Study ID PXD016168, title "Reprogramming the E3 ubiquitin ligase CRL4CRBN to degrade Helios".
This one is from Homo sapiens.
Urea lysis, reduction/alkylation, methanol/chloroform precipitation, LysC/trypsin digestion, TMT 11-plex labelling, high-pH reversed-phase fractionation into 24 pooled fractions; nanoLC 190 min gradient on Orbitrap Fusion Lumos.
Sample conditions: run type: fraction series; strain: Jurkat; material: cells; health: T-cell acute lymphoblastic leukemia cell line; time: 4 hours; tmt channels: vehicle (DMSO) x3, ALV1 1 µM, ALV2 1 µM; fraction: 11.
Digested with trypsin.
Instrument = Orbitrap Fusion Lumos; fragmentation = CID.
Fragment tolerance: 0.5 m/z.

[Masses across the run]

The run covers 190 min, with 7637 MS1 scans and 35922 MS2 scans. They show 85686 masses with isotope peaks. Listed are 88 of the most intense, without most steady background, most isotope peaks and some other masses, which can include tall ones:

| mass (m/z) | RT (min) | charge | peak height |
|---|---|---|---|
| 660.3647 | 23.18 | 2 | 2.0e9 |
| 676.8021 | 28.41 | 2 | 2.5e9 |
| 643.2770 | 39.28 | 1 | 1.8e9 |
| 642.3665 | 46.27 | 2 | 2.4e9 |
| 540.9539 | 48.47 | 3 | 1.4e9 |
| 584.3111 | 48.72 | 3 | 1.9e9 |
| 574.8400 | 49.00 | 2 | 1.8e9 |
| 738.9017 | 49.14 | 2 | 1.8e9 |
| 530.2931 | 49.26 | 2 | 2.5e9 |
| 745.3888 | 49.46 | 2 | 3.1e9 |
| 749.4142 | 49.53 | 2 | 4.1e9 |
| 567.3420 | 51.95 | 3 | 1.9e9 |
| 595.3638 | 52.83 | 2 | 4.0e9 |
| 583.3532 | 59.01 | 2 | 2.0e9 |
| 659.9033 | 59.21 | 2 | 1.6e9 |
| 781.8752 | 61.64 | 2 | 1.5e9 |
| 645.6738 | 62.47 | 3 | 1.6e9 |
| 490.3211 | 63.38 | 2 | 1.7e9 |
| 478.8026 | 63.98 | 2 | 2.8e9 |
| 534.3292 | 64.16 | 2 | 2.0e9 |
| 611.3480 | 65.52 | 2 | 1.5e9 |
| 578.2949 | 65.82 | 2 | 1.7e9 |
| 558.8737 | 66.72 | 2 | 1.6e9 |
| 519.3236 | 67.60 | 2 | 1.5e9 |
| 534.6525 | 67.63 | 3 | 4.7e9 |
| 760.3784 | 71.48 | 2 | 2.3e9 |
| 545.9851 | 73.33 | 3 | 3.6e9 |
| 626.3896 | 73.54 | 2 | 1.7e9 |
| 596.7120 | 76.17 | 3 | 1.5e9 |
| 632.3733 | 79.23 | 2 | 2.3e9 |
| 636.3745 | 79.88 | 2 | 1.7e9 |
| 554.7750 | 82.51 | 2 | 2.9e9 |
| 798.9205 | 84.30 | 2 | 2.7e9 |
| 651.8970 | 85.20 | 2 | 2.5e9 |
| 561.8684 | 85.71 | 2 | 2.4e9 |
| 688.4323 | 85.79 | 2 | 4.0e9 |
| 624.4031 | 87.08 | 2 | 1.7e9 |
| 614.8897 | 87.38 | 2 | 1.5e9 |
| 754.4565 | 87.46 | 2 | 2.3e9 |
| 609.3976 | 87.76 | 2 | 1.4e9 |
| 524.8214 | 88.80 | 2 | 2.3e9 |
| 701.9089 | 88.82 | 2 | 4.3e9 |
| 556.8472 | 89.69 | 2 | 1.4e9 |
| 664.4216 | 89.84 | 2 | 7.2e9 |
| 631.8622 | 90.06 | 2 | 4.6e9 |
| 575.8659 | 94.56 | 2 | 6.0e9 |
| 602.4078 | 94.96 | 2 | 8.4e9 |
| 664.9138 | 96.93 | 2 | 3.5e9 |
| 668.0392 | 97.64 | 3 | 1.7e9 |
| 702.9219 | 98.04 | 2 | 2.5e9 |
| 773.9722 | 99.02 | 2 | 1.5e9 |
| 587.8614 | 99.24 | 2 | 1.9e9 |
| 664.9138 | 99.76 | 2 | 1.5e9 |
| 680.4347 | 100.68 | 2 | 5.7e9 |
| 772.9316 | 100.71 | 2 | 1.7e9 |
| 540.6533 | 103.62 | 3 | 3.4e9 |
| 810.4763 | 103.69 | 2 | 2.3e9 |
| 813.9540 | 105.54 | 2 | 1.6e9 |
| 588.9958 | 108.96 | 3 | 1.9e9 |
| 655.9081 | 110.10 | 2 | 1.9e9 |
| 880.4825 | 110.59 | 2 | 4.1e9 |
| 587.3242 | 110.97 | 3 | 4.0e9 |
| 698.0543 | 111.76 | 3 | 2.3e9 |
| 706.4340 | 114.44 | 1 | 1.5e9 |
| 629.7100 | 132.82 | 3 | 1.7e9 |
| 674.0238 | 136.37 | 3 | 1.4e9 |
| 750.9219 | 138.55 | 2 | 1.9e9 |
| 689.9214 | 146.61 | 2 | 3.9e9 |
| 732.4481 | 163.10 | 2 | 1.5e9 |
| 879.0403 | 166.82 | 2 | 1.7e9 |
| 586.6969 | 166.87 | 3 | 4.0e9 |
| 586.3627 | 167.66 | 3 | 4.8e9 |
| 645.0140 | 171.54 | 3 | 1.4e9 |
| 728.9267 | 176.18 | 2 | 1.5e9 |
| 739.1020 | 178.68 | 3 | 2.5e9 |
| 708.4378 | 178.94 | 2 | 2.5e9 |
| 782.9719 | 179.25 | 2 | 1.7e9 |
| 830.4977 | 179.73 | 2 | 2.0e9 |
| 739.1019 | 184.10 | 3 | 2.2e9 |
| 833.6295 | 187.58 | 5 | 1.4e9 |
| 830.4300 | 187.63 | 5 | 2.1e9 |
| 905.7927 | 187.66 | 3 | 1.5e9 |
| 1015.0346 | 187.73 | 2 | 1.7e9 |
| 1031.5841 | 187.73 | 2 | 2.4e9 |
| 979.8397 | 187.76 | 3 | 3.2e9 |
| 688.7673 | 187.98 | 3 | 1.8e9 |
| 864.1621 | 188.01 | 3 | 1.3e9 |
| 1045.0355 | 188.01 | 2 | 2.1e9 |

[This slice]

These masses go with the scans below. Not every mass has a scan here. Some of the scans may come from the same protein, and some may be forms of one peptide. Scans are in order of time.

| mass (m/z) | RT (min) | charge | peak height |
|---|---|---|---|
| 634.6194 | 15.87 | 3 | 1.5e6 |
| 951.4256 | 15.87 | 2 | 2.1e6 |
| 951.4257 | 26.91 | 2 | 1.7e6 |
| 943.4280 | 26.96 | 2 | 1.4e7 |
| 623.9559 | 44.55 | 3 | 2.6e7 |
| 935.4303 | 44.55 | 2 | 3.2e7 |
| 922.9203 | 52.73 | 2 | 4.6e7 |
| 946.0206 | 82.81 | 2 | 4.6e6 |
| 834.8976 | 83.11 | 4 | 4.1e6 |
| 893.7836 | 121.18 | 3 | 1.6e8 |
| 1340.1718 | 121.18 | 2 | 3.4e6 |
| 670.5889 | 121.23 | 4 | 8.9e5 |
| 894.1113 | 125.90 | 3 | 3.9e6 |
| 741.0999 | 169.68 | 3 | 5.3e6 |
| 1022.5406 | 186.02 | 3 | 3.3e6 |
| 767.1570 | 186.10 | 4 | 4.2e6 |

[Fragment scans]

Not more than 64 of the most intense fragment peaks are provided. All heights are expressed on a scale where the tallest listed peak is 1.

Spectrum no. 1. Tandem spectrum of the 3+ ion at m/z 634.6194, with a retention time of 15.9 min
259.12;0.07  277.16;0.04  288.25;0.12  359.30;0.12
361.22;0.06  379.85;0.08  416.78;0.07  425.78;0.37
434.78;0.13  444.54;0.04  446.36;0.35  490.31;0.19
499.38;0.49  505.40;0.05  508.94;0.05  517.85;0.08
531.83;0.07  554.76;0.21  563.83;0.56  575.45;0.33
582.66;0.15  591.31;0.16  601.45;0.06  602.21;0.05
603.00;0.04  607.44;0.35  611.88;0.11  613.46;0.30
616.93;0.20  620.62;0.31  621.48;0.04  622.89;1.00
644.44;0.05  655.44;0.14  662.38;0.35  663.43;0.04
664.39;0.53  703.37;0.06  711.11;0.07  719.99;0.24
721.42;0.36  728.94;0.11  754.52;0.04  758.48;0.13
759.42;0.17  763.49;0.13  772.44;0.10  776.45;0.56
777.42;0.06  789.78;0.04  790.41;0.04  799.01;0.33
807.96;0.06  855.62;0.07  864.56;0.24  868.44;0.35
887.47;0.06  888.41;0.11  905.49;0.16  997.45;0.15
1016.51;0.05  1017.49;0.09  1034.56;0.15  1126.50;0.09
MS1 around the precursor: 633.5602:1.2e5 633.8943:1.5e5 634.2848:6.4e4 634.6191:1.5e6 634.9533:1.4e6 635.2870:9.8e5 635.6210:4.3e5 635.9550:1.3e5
Candidate: [TMT6plex]-M[Oxidation]QDTM[Oxidation]EENSESALR
Match probability: 99%
Source protein: Tyrosine-protein phosphatase non-receptor type 2 (PTPN2, P17706)
Peak labels: 776.45 y7, 563.83 b7^2, 664.39 b9^2, 499.38 b6^2, 721.42 b4, 446.36 y4, 662.38 y6, 868.44 b5, 575.45 y5, 799.01 b12-H2O^2, 620.62 b8^2, 864.56 b13^2, 719.99 b10-H2O^2, 554.76 b7-H2O^2, 759.42 y7-NH3, 905.49 y8, 591.31 y10^2, 997.45 b6, 1034.56 y9, 655.44 b9-H2O^2, 434.78 b5^2, 758.48 y7-H2O, 763.49 y13^2 or b11-H2O^2, 359.30 y3, 288.25 y2, 611.88 b8-H2O^2, 728.94 b10^2, 772.44 b11^2, 1126.50 b7, 1017.49 y9-NH3, 379.85 y7-H2O^2, 517.85 y9^2, 855.62 b13-H2O^2, 777.42 y7 13C, 807.96 b12^2, 703.37 b4-H2O, 887.47 y8-H2O, 644.44 y6-H2O, 1016.51 y9-H2O, 508.94 y9-H2O^2, 505.40 b2, 754.52 y13-H2O^2, 663.43 y6 13C

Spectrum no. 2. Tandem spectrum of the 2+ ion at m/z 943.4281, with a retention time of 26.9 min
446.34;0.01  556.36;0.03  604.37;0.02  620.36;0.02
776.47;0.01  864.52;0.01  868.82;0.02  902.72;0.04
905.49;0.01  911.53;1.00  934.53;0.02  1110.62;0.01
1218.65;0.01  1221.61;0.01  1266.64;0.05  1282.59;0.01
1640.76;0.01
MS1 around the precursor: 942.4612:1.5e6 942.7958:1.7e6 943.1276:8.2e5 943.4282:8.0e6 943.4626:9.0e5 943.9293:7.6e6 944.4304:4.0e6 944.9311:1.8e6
Compared with scan 1, this peptide measures about 15.99 Da lighter. Recurring here: that scan's y4, y7 and y8. Shifted by that mass: scan 1's b7 to 1110.62.
Candidate: [TMT6plex]-M[Oxidation]QDTMEENSESALR
Match probability: 60%
Also possible: [TMT6plex]-MQDTM[Oxidation]EENSESALR, 25%
Source protein: Tyrosine-protein phosphatase non-receptor type 2 (PTPN2, P17706)
Peak labels under the best match: 1266.64 y11, 620.36 b3, 776.47 y7, 905.49 y8, 1110.62 b7, 446.34 y4

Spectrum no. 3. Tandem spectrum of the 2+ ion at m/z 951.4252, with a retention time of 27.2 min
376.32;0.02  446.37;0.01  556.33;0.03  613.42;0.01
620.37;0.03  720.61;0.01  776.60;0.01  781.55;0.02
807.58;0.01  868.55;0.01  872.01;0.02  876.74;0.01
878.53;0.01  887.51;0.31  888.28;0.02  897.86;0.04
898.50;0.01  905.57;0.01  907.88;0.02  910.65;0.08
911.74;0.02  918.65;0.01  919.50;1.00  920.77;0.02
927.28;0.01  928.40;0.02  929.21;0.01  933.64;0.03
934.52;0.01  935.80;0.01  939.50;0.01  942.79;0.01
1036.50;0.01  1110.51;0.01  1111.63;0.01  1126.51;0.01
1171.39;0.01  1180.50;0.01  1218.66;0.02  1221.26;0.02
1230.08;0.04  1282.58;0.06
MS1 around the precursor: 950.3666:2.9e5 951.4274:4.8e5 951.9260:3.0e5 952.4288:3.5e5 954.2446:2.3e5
Candidate: [TMT6plex]-M[Oxidation]QDTM[Oxidation]EENSESALR
Match probability: 90%
Source protein: Tyrosine-protein phosphatase non-receptor type 2 (PTPN2, P17706)
Peak labels: 887.51 y8-H2O, 1282.58 y11, 620.37 b3

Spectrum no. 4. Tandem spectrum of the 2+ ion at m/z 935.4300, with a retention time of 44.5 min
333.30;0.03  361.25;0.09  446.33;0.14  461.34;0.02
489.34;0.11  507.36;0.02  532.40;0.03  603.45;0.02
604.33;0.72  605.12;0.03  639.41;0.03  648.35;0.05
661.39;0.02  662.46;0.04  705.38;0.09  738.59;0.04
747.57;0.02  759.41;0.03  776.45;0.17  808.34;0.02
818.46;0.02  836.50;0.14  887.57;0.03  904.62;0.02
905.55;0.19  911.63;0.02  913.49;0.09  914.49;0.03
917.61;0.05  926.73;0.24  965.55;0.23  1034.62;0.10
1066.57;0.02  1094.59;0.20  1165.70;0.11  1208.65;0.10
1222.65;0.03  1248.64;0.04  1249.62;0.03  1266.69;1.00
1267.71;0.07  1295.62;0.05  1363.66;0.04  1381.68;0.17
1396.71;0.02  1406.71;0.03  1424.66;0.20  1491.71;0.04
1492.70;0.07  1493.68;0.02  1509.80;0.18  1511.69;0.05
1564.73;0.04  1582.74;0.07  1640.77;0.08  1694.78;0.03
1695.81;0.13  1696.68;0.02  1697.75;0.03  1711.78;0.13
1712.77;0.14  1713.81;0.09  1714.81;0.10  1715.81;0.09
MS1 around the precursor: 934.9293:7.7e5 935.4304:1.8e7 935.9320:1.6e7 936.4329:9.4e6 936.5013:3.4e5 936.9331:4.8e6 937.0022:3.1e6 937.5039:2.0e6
Relative to scan 1, the neutral mass is about 31.99 Da lighter. The peaks in common include scan 1's y4, y6, y7, y8 and y9. Shifted by that mass: scan 1's b5 to 836.50, b6 to 965.55, b7 to 1094.59.
Candidate: [TMT6plex]-MQDTMEENSESALR
Match probability: 99%
Source protein: Tyrosine-protein phosphatase non-receptor type 2 (PTPN2, P17706)
Peak labels: 1266.69 y11, 604.33 b3, 926.73 precursor-H2O^2, 965.55 b6, 1094.59 b7, 1424.66 b10, 905.55 y8, 1509.80 y13, 1381.68 y12, 776.45 y7, 446.33 y4, 836.50 b5, 1695.81 b13, 489.34 b2, 1165.70 y10, 1034.62 y9, 1208.65 b8, 705.38 b4, 361.25 b1, 1492.70 y13-NH3, 1582.74 b12, 1511.69 b11, 1295.62 b9, 662.46 y6, 1248.64 y11-H2O, 1491.71 y13-H2O, 1564.73 b12-H2O, 1363.66 y12-H2O, 759.41 y7-NH3, 333.30 a1, 1406.71 b10-H2O, 887.57 y8-H2O, 461.34 a2, 1396.71 a10, 818.46 b5-H2O, 1066.57 a7, 1696.68 b13 13C

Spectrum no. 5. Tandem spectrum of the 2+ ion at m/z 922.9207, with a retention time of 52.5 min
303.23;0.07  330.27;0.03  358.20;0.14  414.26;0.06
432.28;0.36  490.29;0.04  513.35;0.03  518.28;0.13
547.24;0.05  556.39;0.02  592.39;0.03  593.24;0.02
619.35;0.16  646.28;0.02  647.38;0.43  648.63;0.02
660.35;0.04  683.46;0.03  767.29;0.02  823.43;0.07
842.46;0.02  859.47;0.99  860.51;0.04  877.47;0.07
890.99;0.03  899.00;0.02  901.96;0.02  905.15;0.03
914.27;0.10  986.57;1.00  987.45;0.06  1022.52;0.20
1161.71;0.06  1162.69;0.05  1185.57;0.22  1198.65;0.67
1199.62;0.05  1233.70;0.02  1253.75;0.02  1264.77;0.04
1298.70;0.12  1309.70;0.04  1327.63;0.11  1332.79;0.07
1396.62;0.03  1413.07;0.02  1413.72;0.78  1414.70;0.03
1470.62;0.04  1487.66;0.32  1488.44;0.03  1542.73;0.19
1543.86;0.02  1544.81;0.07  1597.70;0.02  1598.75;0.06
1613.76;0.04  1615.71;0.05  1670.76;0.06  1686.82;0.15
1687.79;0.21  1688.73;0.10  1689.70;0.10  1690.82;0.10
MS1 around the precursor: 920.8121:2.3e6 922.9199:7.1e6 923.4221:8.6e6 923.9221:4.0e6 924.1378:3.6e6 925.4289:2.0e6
Candidate: [TMT6plex]-QC[Carbamidomethyl]EPDYYLDEAGR
Match probability: 99%
Source protein: Tumor necrosis factor receptor superfamily member 8 (TNFRSF8, P28908)
Peak labels: 986.57 y8, 859.47 b5, 1413.72 b9, 1198.65 y10, 647.38 b3, 432.28 y4, 1487.66 y12, 1185.57 b7, 1022.52 b6, 1542.73 b10, 619.35 a3, 358.20 b1, 518.28 b2, 1298.70 b8, 1327.63 y11, 914.27 precursor-H2O^2, 823.43 y7, 303.23 y3, 987.45 y8 13C, 414.26 y4-H2O, 1670.76 b12, 1199.62 y10 13C, 547.24 y5, 1470.62 y12-NH3, 1613.76 b11, 490.29 a2, 1309.70 y11-H2O, 660.35 y6, 860.51 b5 13C, 330.27 a1, 1414.70 b9 13C, 1396.62 b9-NH3, 842.46 b5-NH3, 1543.86 b10 13C

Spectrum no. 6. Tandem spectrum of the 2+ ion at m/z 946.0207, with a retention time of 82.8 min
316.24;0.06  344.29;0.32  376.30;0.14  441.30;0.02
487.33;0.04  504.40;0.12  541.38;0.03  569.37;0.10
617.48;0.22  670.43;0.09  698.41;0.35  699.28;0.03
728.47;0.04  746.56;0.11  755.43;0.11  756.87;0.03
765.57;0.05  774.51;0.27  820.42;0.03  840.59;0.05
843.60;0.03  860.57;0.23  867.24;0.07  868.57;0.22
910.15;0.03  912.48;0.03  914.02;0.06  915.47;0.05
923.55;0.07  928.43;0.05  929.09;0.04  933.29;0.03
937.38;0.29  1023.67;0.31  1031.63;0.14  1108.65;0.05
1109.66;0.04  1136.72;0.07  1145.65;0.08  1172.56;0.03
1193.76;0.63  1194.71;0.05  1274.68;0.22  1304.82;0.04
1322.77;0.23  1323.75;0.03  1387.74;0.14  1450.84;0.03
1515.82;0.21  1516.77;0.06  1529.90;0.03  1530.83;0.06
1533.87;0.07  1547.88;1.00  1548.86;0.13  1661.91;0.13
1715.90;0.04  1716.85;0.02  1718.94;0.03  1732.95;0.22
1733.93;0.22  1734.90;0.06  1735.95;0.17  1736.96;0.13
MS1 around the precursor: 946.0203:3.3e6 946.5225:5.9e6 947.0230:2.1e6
Candidate: [TMT6plex]-NPQEGLYNELQK[TMT6plex]
Match probability: 99%
Source protein: T-cell surface glycoprotein CD3 zeta chain (CD247, P20963)
Peak labels: 1547.88 y11, 1193.76 y8, 698.41 b4, 344.29 b1, 1023.67 y6, 937.38 precursor-H2O^2, 774.51 y11^2, 1322.77 y9, 860.57 y5, 617.48 y3, 868.57 b6, 1274.68 b9, 1515.82 b11, 1031.63 b7, 376.30 y1, 1387.74 b10, 1548.86 y11 13C, 504.40 y2, 755.43 b5, 746.56 y4, 569.37 b3, 670.43 a4, 1145.65 b8, 1136.72 y7, 316.24 a1, 1530.83 y11-NH3, 1516.77 b11 13C, 840.59 a6, 765.57 y11-H2O^2, 1194.71 y8 13C, 1304.82 y9-H2O, 487.33 y2-NH3, 728.47 y4-H2O, 541.38 a3, 699.28 b4 13C, 1450.84 y10, 843.60 y5-NH3, 1529.90 y11-H2O, 1323.75 y9 13C, 441.30 b2

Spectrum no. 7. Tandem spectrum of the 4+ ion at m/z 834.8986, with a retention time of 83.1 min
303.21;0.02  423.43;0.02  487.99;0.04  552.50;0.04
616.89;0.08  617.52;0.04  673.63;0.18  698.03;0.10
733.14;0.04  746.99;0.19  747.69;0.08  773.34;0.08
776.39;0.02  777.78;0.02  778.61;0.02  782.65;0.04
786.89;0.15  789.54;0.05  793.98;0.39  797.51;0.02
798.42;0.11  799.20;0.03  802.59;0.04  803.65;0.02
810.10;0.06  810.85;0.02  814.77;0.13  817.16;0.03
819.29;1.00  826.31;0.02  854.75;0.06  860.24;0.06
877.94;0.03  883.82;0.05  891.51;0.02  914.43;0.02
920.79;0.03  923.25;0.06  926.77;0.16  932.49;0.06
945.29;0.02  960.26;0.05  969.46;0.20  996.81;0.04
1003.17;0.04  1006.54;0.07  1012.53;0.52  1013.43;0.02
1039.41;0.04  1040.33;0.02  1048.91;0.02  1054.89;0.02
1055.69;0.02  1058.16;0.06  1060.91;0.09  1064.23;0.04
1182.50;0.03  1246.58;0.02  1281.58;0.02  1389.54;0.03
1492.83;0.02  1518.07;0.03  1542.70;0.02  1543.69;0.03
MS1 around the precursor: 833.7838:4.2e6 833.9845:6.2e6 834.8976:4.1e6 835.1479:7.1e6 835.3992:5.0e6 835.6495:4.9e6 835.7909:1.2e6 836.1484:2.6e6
Candidate: [TMT6plex]-EK[TMT6plex]EEEELFPESERPEMLSEQEHM[Oxidation]
Match probability: 90%
Also possible: [TMT6plex]-EK[TMT6plex]EEEELFPESERPEM[Oxidation]LSEQEHM, 5%
Source protein: Poly(U)-binding-splicing factor PUF60 (PUF60, Q9UHX1)
Peak labels under the best match: 1012.53 b21^3, 969.46 b20^3, 746.99 b8^2, 673.63 b7^2, 926.77 b19^3, 698.03 b13^3, 616.89 b6^2, 810.10 y13^2, 552.50 b5^2, 487.99 b4^2, 423.43 b3^2, 303.21 y2, 1492.83 b8, 776.39 y6

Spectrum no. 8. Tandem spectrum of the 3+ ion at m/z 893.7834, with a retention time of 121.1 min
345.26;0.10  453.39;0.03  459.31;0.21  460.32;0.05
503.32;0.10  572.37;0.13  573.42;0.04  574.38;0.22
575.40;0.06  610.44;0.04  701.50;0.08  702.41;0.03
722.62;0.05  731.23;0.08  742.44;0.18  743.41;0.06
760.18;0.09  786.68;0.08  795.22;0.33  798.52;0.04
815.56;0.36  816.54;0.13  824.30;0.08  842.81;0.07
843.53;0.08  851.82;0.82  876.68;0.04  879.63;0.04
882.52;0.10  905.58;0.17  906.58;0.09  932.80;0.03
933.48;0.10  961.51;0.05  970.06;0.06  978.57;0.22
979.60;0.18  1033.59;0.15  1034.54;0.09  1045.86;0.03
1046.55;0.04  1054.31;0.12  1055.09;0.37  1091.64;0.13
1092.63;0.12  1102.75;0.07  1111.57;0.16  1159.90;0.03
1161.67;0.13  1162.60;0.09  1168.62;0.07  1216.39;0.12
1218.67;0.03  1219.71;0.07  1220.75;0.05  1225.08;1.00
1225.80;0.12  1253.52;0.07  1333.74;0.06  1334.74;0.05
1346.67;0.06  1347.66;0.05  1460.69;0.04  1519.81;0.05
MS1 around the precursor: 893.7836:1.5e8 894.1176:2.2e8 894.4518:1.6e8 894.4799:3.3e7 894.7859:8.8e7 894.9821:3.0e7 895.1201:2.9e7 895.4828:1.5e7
Candidate: [TMT6plex]-SADAPAYQQGQNQLYNELNLGR
Match probability: 99%
Source protein: T-cell surface glycoprotein CD3 zeta chain (CD247, P20963)
Peak labels: 1225.08 b20^2, 851.82 b14^2, 815.56 y7, 795.22 b13^2, 978.57 y8, 574.38 b4, 459.31 y4, 742.44 b6, 979.60 y8 13C, 905.58 b7, 1033.59 b8, 572.37 y5, 1161.67 b9, 1091.64 y9, 816.54 y7 13C, 503.32 b3, 345.26 y3, 760.18 y13^2, 1034.54 b8 13C, 906.58 b7 13C, 1162.60 b9 13C, 824.30 y14^2, 701.50 y6, 731.23 b12^2 or y12^2, 1219.71 y10, 743.41 b6 13C, 1333.74 y11, 575.40 b4 13C, 1346.67 b11, 1334.74 y11 13C, 1347.66 b11 13C, 460.32 y4 13C, 961.51 y8-NH3, 1220.75 y10 13C, 573.42 y5 13C, 1460.69 b12, 798.52 y7-NH3, 1218.67 b10, 702.41 y6 13C

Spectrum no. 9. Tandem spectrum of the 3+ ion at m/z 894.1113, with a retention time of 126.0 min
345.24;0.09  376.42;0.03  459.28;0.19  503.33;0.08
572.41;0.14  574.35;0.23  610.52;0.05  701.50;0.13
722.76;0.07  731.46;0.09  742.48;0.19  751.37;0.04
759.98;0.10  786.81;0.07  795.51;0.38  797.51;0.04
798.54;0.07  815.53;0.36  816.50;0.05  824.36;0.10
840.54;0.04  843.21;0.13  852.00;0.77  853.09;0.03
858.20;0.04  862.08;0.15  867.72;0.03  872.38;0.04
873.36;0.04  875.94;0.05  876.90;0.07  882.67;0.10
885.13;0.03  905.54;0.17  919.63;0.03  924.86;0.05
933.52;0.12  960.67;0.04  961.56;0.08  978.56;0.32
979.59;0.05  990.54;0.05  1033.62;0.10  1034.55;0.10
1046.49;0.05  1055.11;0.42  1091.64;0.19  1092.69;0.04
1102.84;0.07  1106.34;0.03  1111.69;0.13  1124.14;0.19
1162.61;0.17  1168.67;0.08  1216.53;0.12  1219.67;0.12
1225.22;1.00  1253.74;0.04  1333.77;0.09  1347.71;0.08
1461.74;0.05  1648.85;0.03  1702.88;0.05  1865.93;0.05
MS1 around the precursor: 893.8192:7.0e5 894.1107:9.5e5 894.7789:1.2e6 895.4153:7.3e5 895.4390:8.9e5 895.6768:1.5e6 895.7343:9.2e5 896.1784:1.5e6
Relative to scan 8, the neutral mass is about 0.98 Da heavier. Recurring here: that scan's y5, y6, y7, y8, y9, y11, y13^2 and y14^2.
Candidate: [TMT6plex]-SADAPAYQQ[Deamidated]GQNQLYNELNLGR
Match probability: 55%
Also possible: [TMT6plex]-SADAPAYQ[Deamidated]QGQNQLYNELNLGR, 40%
Source protein: T-cell surface glycoprotein CD3 zeta chain (CD247, P20963)
Peak labels under the best match: 1225.22 b20^2, 852.00 b14^2, 1055.11 b17^2, 795.51 b13^2, 815.53 y7, 978.56 y8, 574.35 b4, 742.48 b6, 1091.64 y9, 459.28 y4, 905.54 b7, 1162.61 b9, 572.41 y5, 701.50 y6, 1111.69 b18^2, 843.21 b14-H2O^2, 1219.67 y10 or b10, 933.52 b15^2, 759.98 y13^2, 1033.62 b8, 824.36 y14^2, 345.24 y3, 1333.77 y11, 731.46 y12^2 or b12^2, 1168.67 b19^2, 1347.71 b11, 503.33 b3, 798.54 y7-NH3, 816.50 y7 13C, 1865.93 b15, 990.54 b16^2, 979.59 y8 13C, 1702.88 b14, 1253.74 b21^2, 1092.69 y9 13C, 797.51 y7-H2O

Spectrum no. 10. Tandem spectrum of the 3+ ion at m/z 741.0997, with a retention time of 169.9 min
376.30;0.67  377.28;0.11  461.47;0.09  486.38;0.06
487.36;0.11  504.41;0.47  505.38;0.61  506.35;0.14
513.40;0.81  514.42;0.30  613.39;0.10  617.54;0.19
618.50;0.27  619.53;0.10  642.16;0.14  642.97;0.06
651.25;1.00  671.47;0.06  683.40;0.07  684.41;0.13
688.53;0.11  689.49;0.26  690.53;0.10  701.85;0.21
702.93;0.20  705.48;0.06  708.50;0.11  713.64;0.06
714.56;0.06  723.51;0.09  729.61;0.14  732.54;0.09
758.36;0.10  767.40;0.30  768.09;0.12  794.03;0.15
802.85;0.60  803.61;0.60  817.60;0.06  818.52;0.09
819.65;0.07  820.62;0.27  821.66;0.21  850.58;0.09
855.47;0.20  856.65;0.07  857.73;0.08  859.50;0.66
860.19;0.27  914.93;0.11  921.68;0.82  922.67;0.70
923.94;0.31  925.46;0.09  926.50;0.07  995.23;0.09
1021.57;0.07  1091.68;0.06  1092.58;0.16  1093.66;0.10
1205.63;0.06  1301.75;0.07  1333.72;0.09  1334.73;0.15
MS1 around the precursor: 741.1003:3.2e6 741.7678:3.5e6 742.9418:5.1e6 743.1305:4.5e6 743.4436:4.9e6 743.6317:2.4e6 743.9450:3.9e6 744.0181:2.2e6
Candidate: [TMT6plex]-LGLPPLTPEQ[Deamidated]QEALQK[TMT6plex]
Match probability: 50%
Also possible: [TMT6plex]-LGLPPLTPEQQ[Deamidated]EALQK[TMT6plex], 45%
Source protein: Poly(U)-binding-splicing factor PUF60 (PUF60, Q9UHX1)
Peak labels under the best match: 651.25 y9^2, 921.68 b7, 513.40 b3, 376.30 y1, 859.50 b14^2, 802.85 b13^2, 504.41 y2, 923.94 b15^2, 767.40 b12^2, 514.42 b3 13C, 820.62 b6, 689.49 b5-H2O, 701.85 y10^2, 855.47 y13^2, 617.54 y3, 794.03 b13-H2O^2, 377.28 y1 13C, 487.36 y2-NH3, 688.53 y4, 690.53 b5-H2O 13C, 758.36 y11^2 or b12-H2O^2, 461.47 b7^2, 850.58 b14-H2O^2, 817.60 y5, 671.47 y4-NH3, 486.38 y2-H2O

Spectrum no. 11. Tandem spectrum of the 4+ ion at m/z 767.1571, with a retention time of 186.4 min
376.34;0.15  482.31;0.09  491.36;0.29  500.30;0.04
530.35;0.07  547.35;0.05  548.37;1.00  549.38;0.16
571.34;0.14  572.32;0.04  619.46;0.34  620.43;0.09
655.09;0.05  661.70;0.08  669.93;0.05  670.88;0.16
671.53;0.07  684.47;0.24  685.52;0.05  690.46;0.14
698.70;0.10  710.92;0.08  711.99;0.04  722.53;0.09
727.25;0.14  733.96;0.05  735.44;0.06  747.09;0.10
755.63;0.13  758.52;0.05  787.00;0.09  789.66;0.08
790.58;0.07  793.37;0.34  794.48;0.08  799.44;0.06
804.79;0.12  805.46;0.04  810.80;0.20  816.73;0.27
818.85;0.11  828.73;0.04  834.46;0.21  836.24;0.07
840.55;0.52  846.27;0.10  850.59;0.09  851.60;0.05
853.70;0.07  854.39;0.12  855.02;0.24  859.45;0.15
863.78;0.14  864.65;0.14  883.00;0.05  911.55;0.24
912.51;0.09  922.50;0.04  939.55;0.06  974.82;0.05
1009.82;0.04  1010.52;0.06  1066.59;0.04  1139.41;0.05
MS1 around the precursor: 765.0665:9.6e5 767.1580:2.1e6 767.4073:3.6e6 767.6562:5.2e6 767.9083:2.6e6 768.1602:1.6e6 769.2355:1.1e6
Candidate: [Acetyl]-ATATIALQVNGQQGGGSEPAAAAAVVAAGDK[TMT6plex]
Match probability: 90%
Source protein: Poly(U)-binding-splicing factor PUF60 (PUF60, Q9UHX1)
Peak labels: 548.37 y3, 619.46 y4, 491.36 y2, 684.47 b7, 911.55 b9, 549.38 y3 13C, 376.34 y1, 571.34 b6, 863.78 b18^2, 727.25 b15^2, 690.46 y5, 755.63 b16^2, 620.43 y4 13C, 482.31 b5-H2O, 912.51 b9 13C, 789.66 y6, 836.24 y17^2, 530.35 y3-H2O, 735.44 y14^2, 685.52 b7 13C, 572.32 b6 13C, 500.30 b5

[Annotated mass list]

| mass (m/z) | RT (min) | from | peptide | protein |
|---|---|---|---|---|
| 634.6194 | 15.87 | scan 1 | [TMT6plex]-M[Oxidation]QDTM[Oxidation]EENSESALR | PTPN2 |
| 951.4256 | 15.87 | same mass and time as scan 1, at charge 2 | [TMT6plex]-M[Oxidation]QDTM[Oxidation]EENSESALR | PTPN2 |
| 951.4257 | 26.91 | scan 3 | [TMT6plex]-M[Oxidation]QDTM[Oxidation]EENSESALR | PTPN2 |
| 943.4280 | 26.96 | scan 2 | [TMT6plex]-M[Oxidation]QDTMEENSESALR (site uncertain) | PTPN2 |
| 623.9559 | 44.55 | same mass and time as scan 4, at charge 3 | [TMT6plex]-MQDTMEENSESALR | PTPN2 |
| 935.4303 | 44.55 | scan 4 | [TMT6plex]-MQDTMEENSESALR | PTPN2 |
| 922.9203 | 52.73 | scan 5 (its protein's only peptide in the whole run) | [TMT6plex]-QC[Carbamidomethyl]EPDYYLDEAGR | TNFRSF8 (rests on one peptide) |
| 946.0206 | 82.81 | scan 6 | [TMT6plex]-NPQEGLYNELQK[TMT6plex] | CD247 |
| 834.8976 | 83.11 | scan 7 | [TMT6plex]-EK[TMT6plex]EEEELFPESERPEMLSEQEHM[Oxidation] (site uncertain) | PUF60 |
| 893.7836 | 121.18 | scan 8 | [TMT6plex]-SADAPAYQQGQNQLYNELNLGR | CD247 |
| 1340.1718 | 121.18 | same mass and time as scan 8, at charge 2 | [TMT6plex]-SADAPAYQQGQNQLYNELNLGR | CD247 |
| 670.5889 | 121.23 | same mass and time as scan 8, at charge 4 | [TMT6plex]-SADAPAYQQGQNQLYNELNLGR | CD247 |
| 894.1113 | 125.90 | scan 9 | [TMT6plex]-SADAPAYQQ[Deamidated]GQNQLYNELNLGR (site uncertain) | CD247 |
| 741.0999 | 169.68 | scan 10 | [TMT6plex]-LGLPPLTPEQ[Deamidated]QEALQK[TMT6plex] (site uncertain) | PUF60 |
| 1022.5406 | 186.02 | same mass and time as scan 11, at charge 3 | [Acetyl]-ATATIALQVNGQQGGGSEPAAAAAVVAAGDK[TMT6plex] | PUF60 |
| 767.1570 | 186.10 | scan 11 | [Acetyl]-ATATIALQVNGQQGGGSEPAAAAAVVAAGDK[TMT6plex] | PUF60 |

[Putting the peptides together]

- Scans 6, 8 and 9: 2 peptides of T-cell surface glycoprotein CD3 zeta chain (CD247, P20963). These scans cover residues 58-79 and 105-116 of its 164 residues.
- Scans 7, 10 and 11: 3 peptides of Poly(U)-binding-splicing factor PUF60 (PUF60, Q9UHX1). These scans cover residues 2-32, 54-69 and 418-440 of its 559 residues.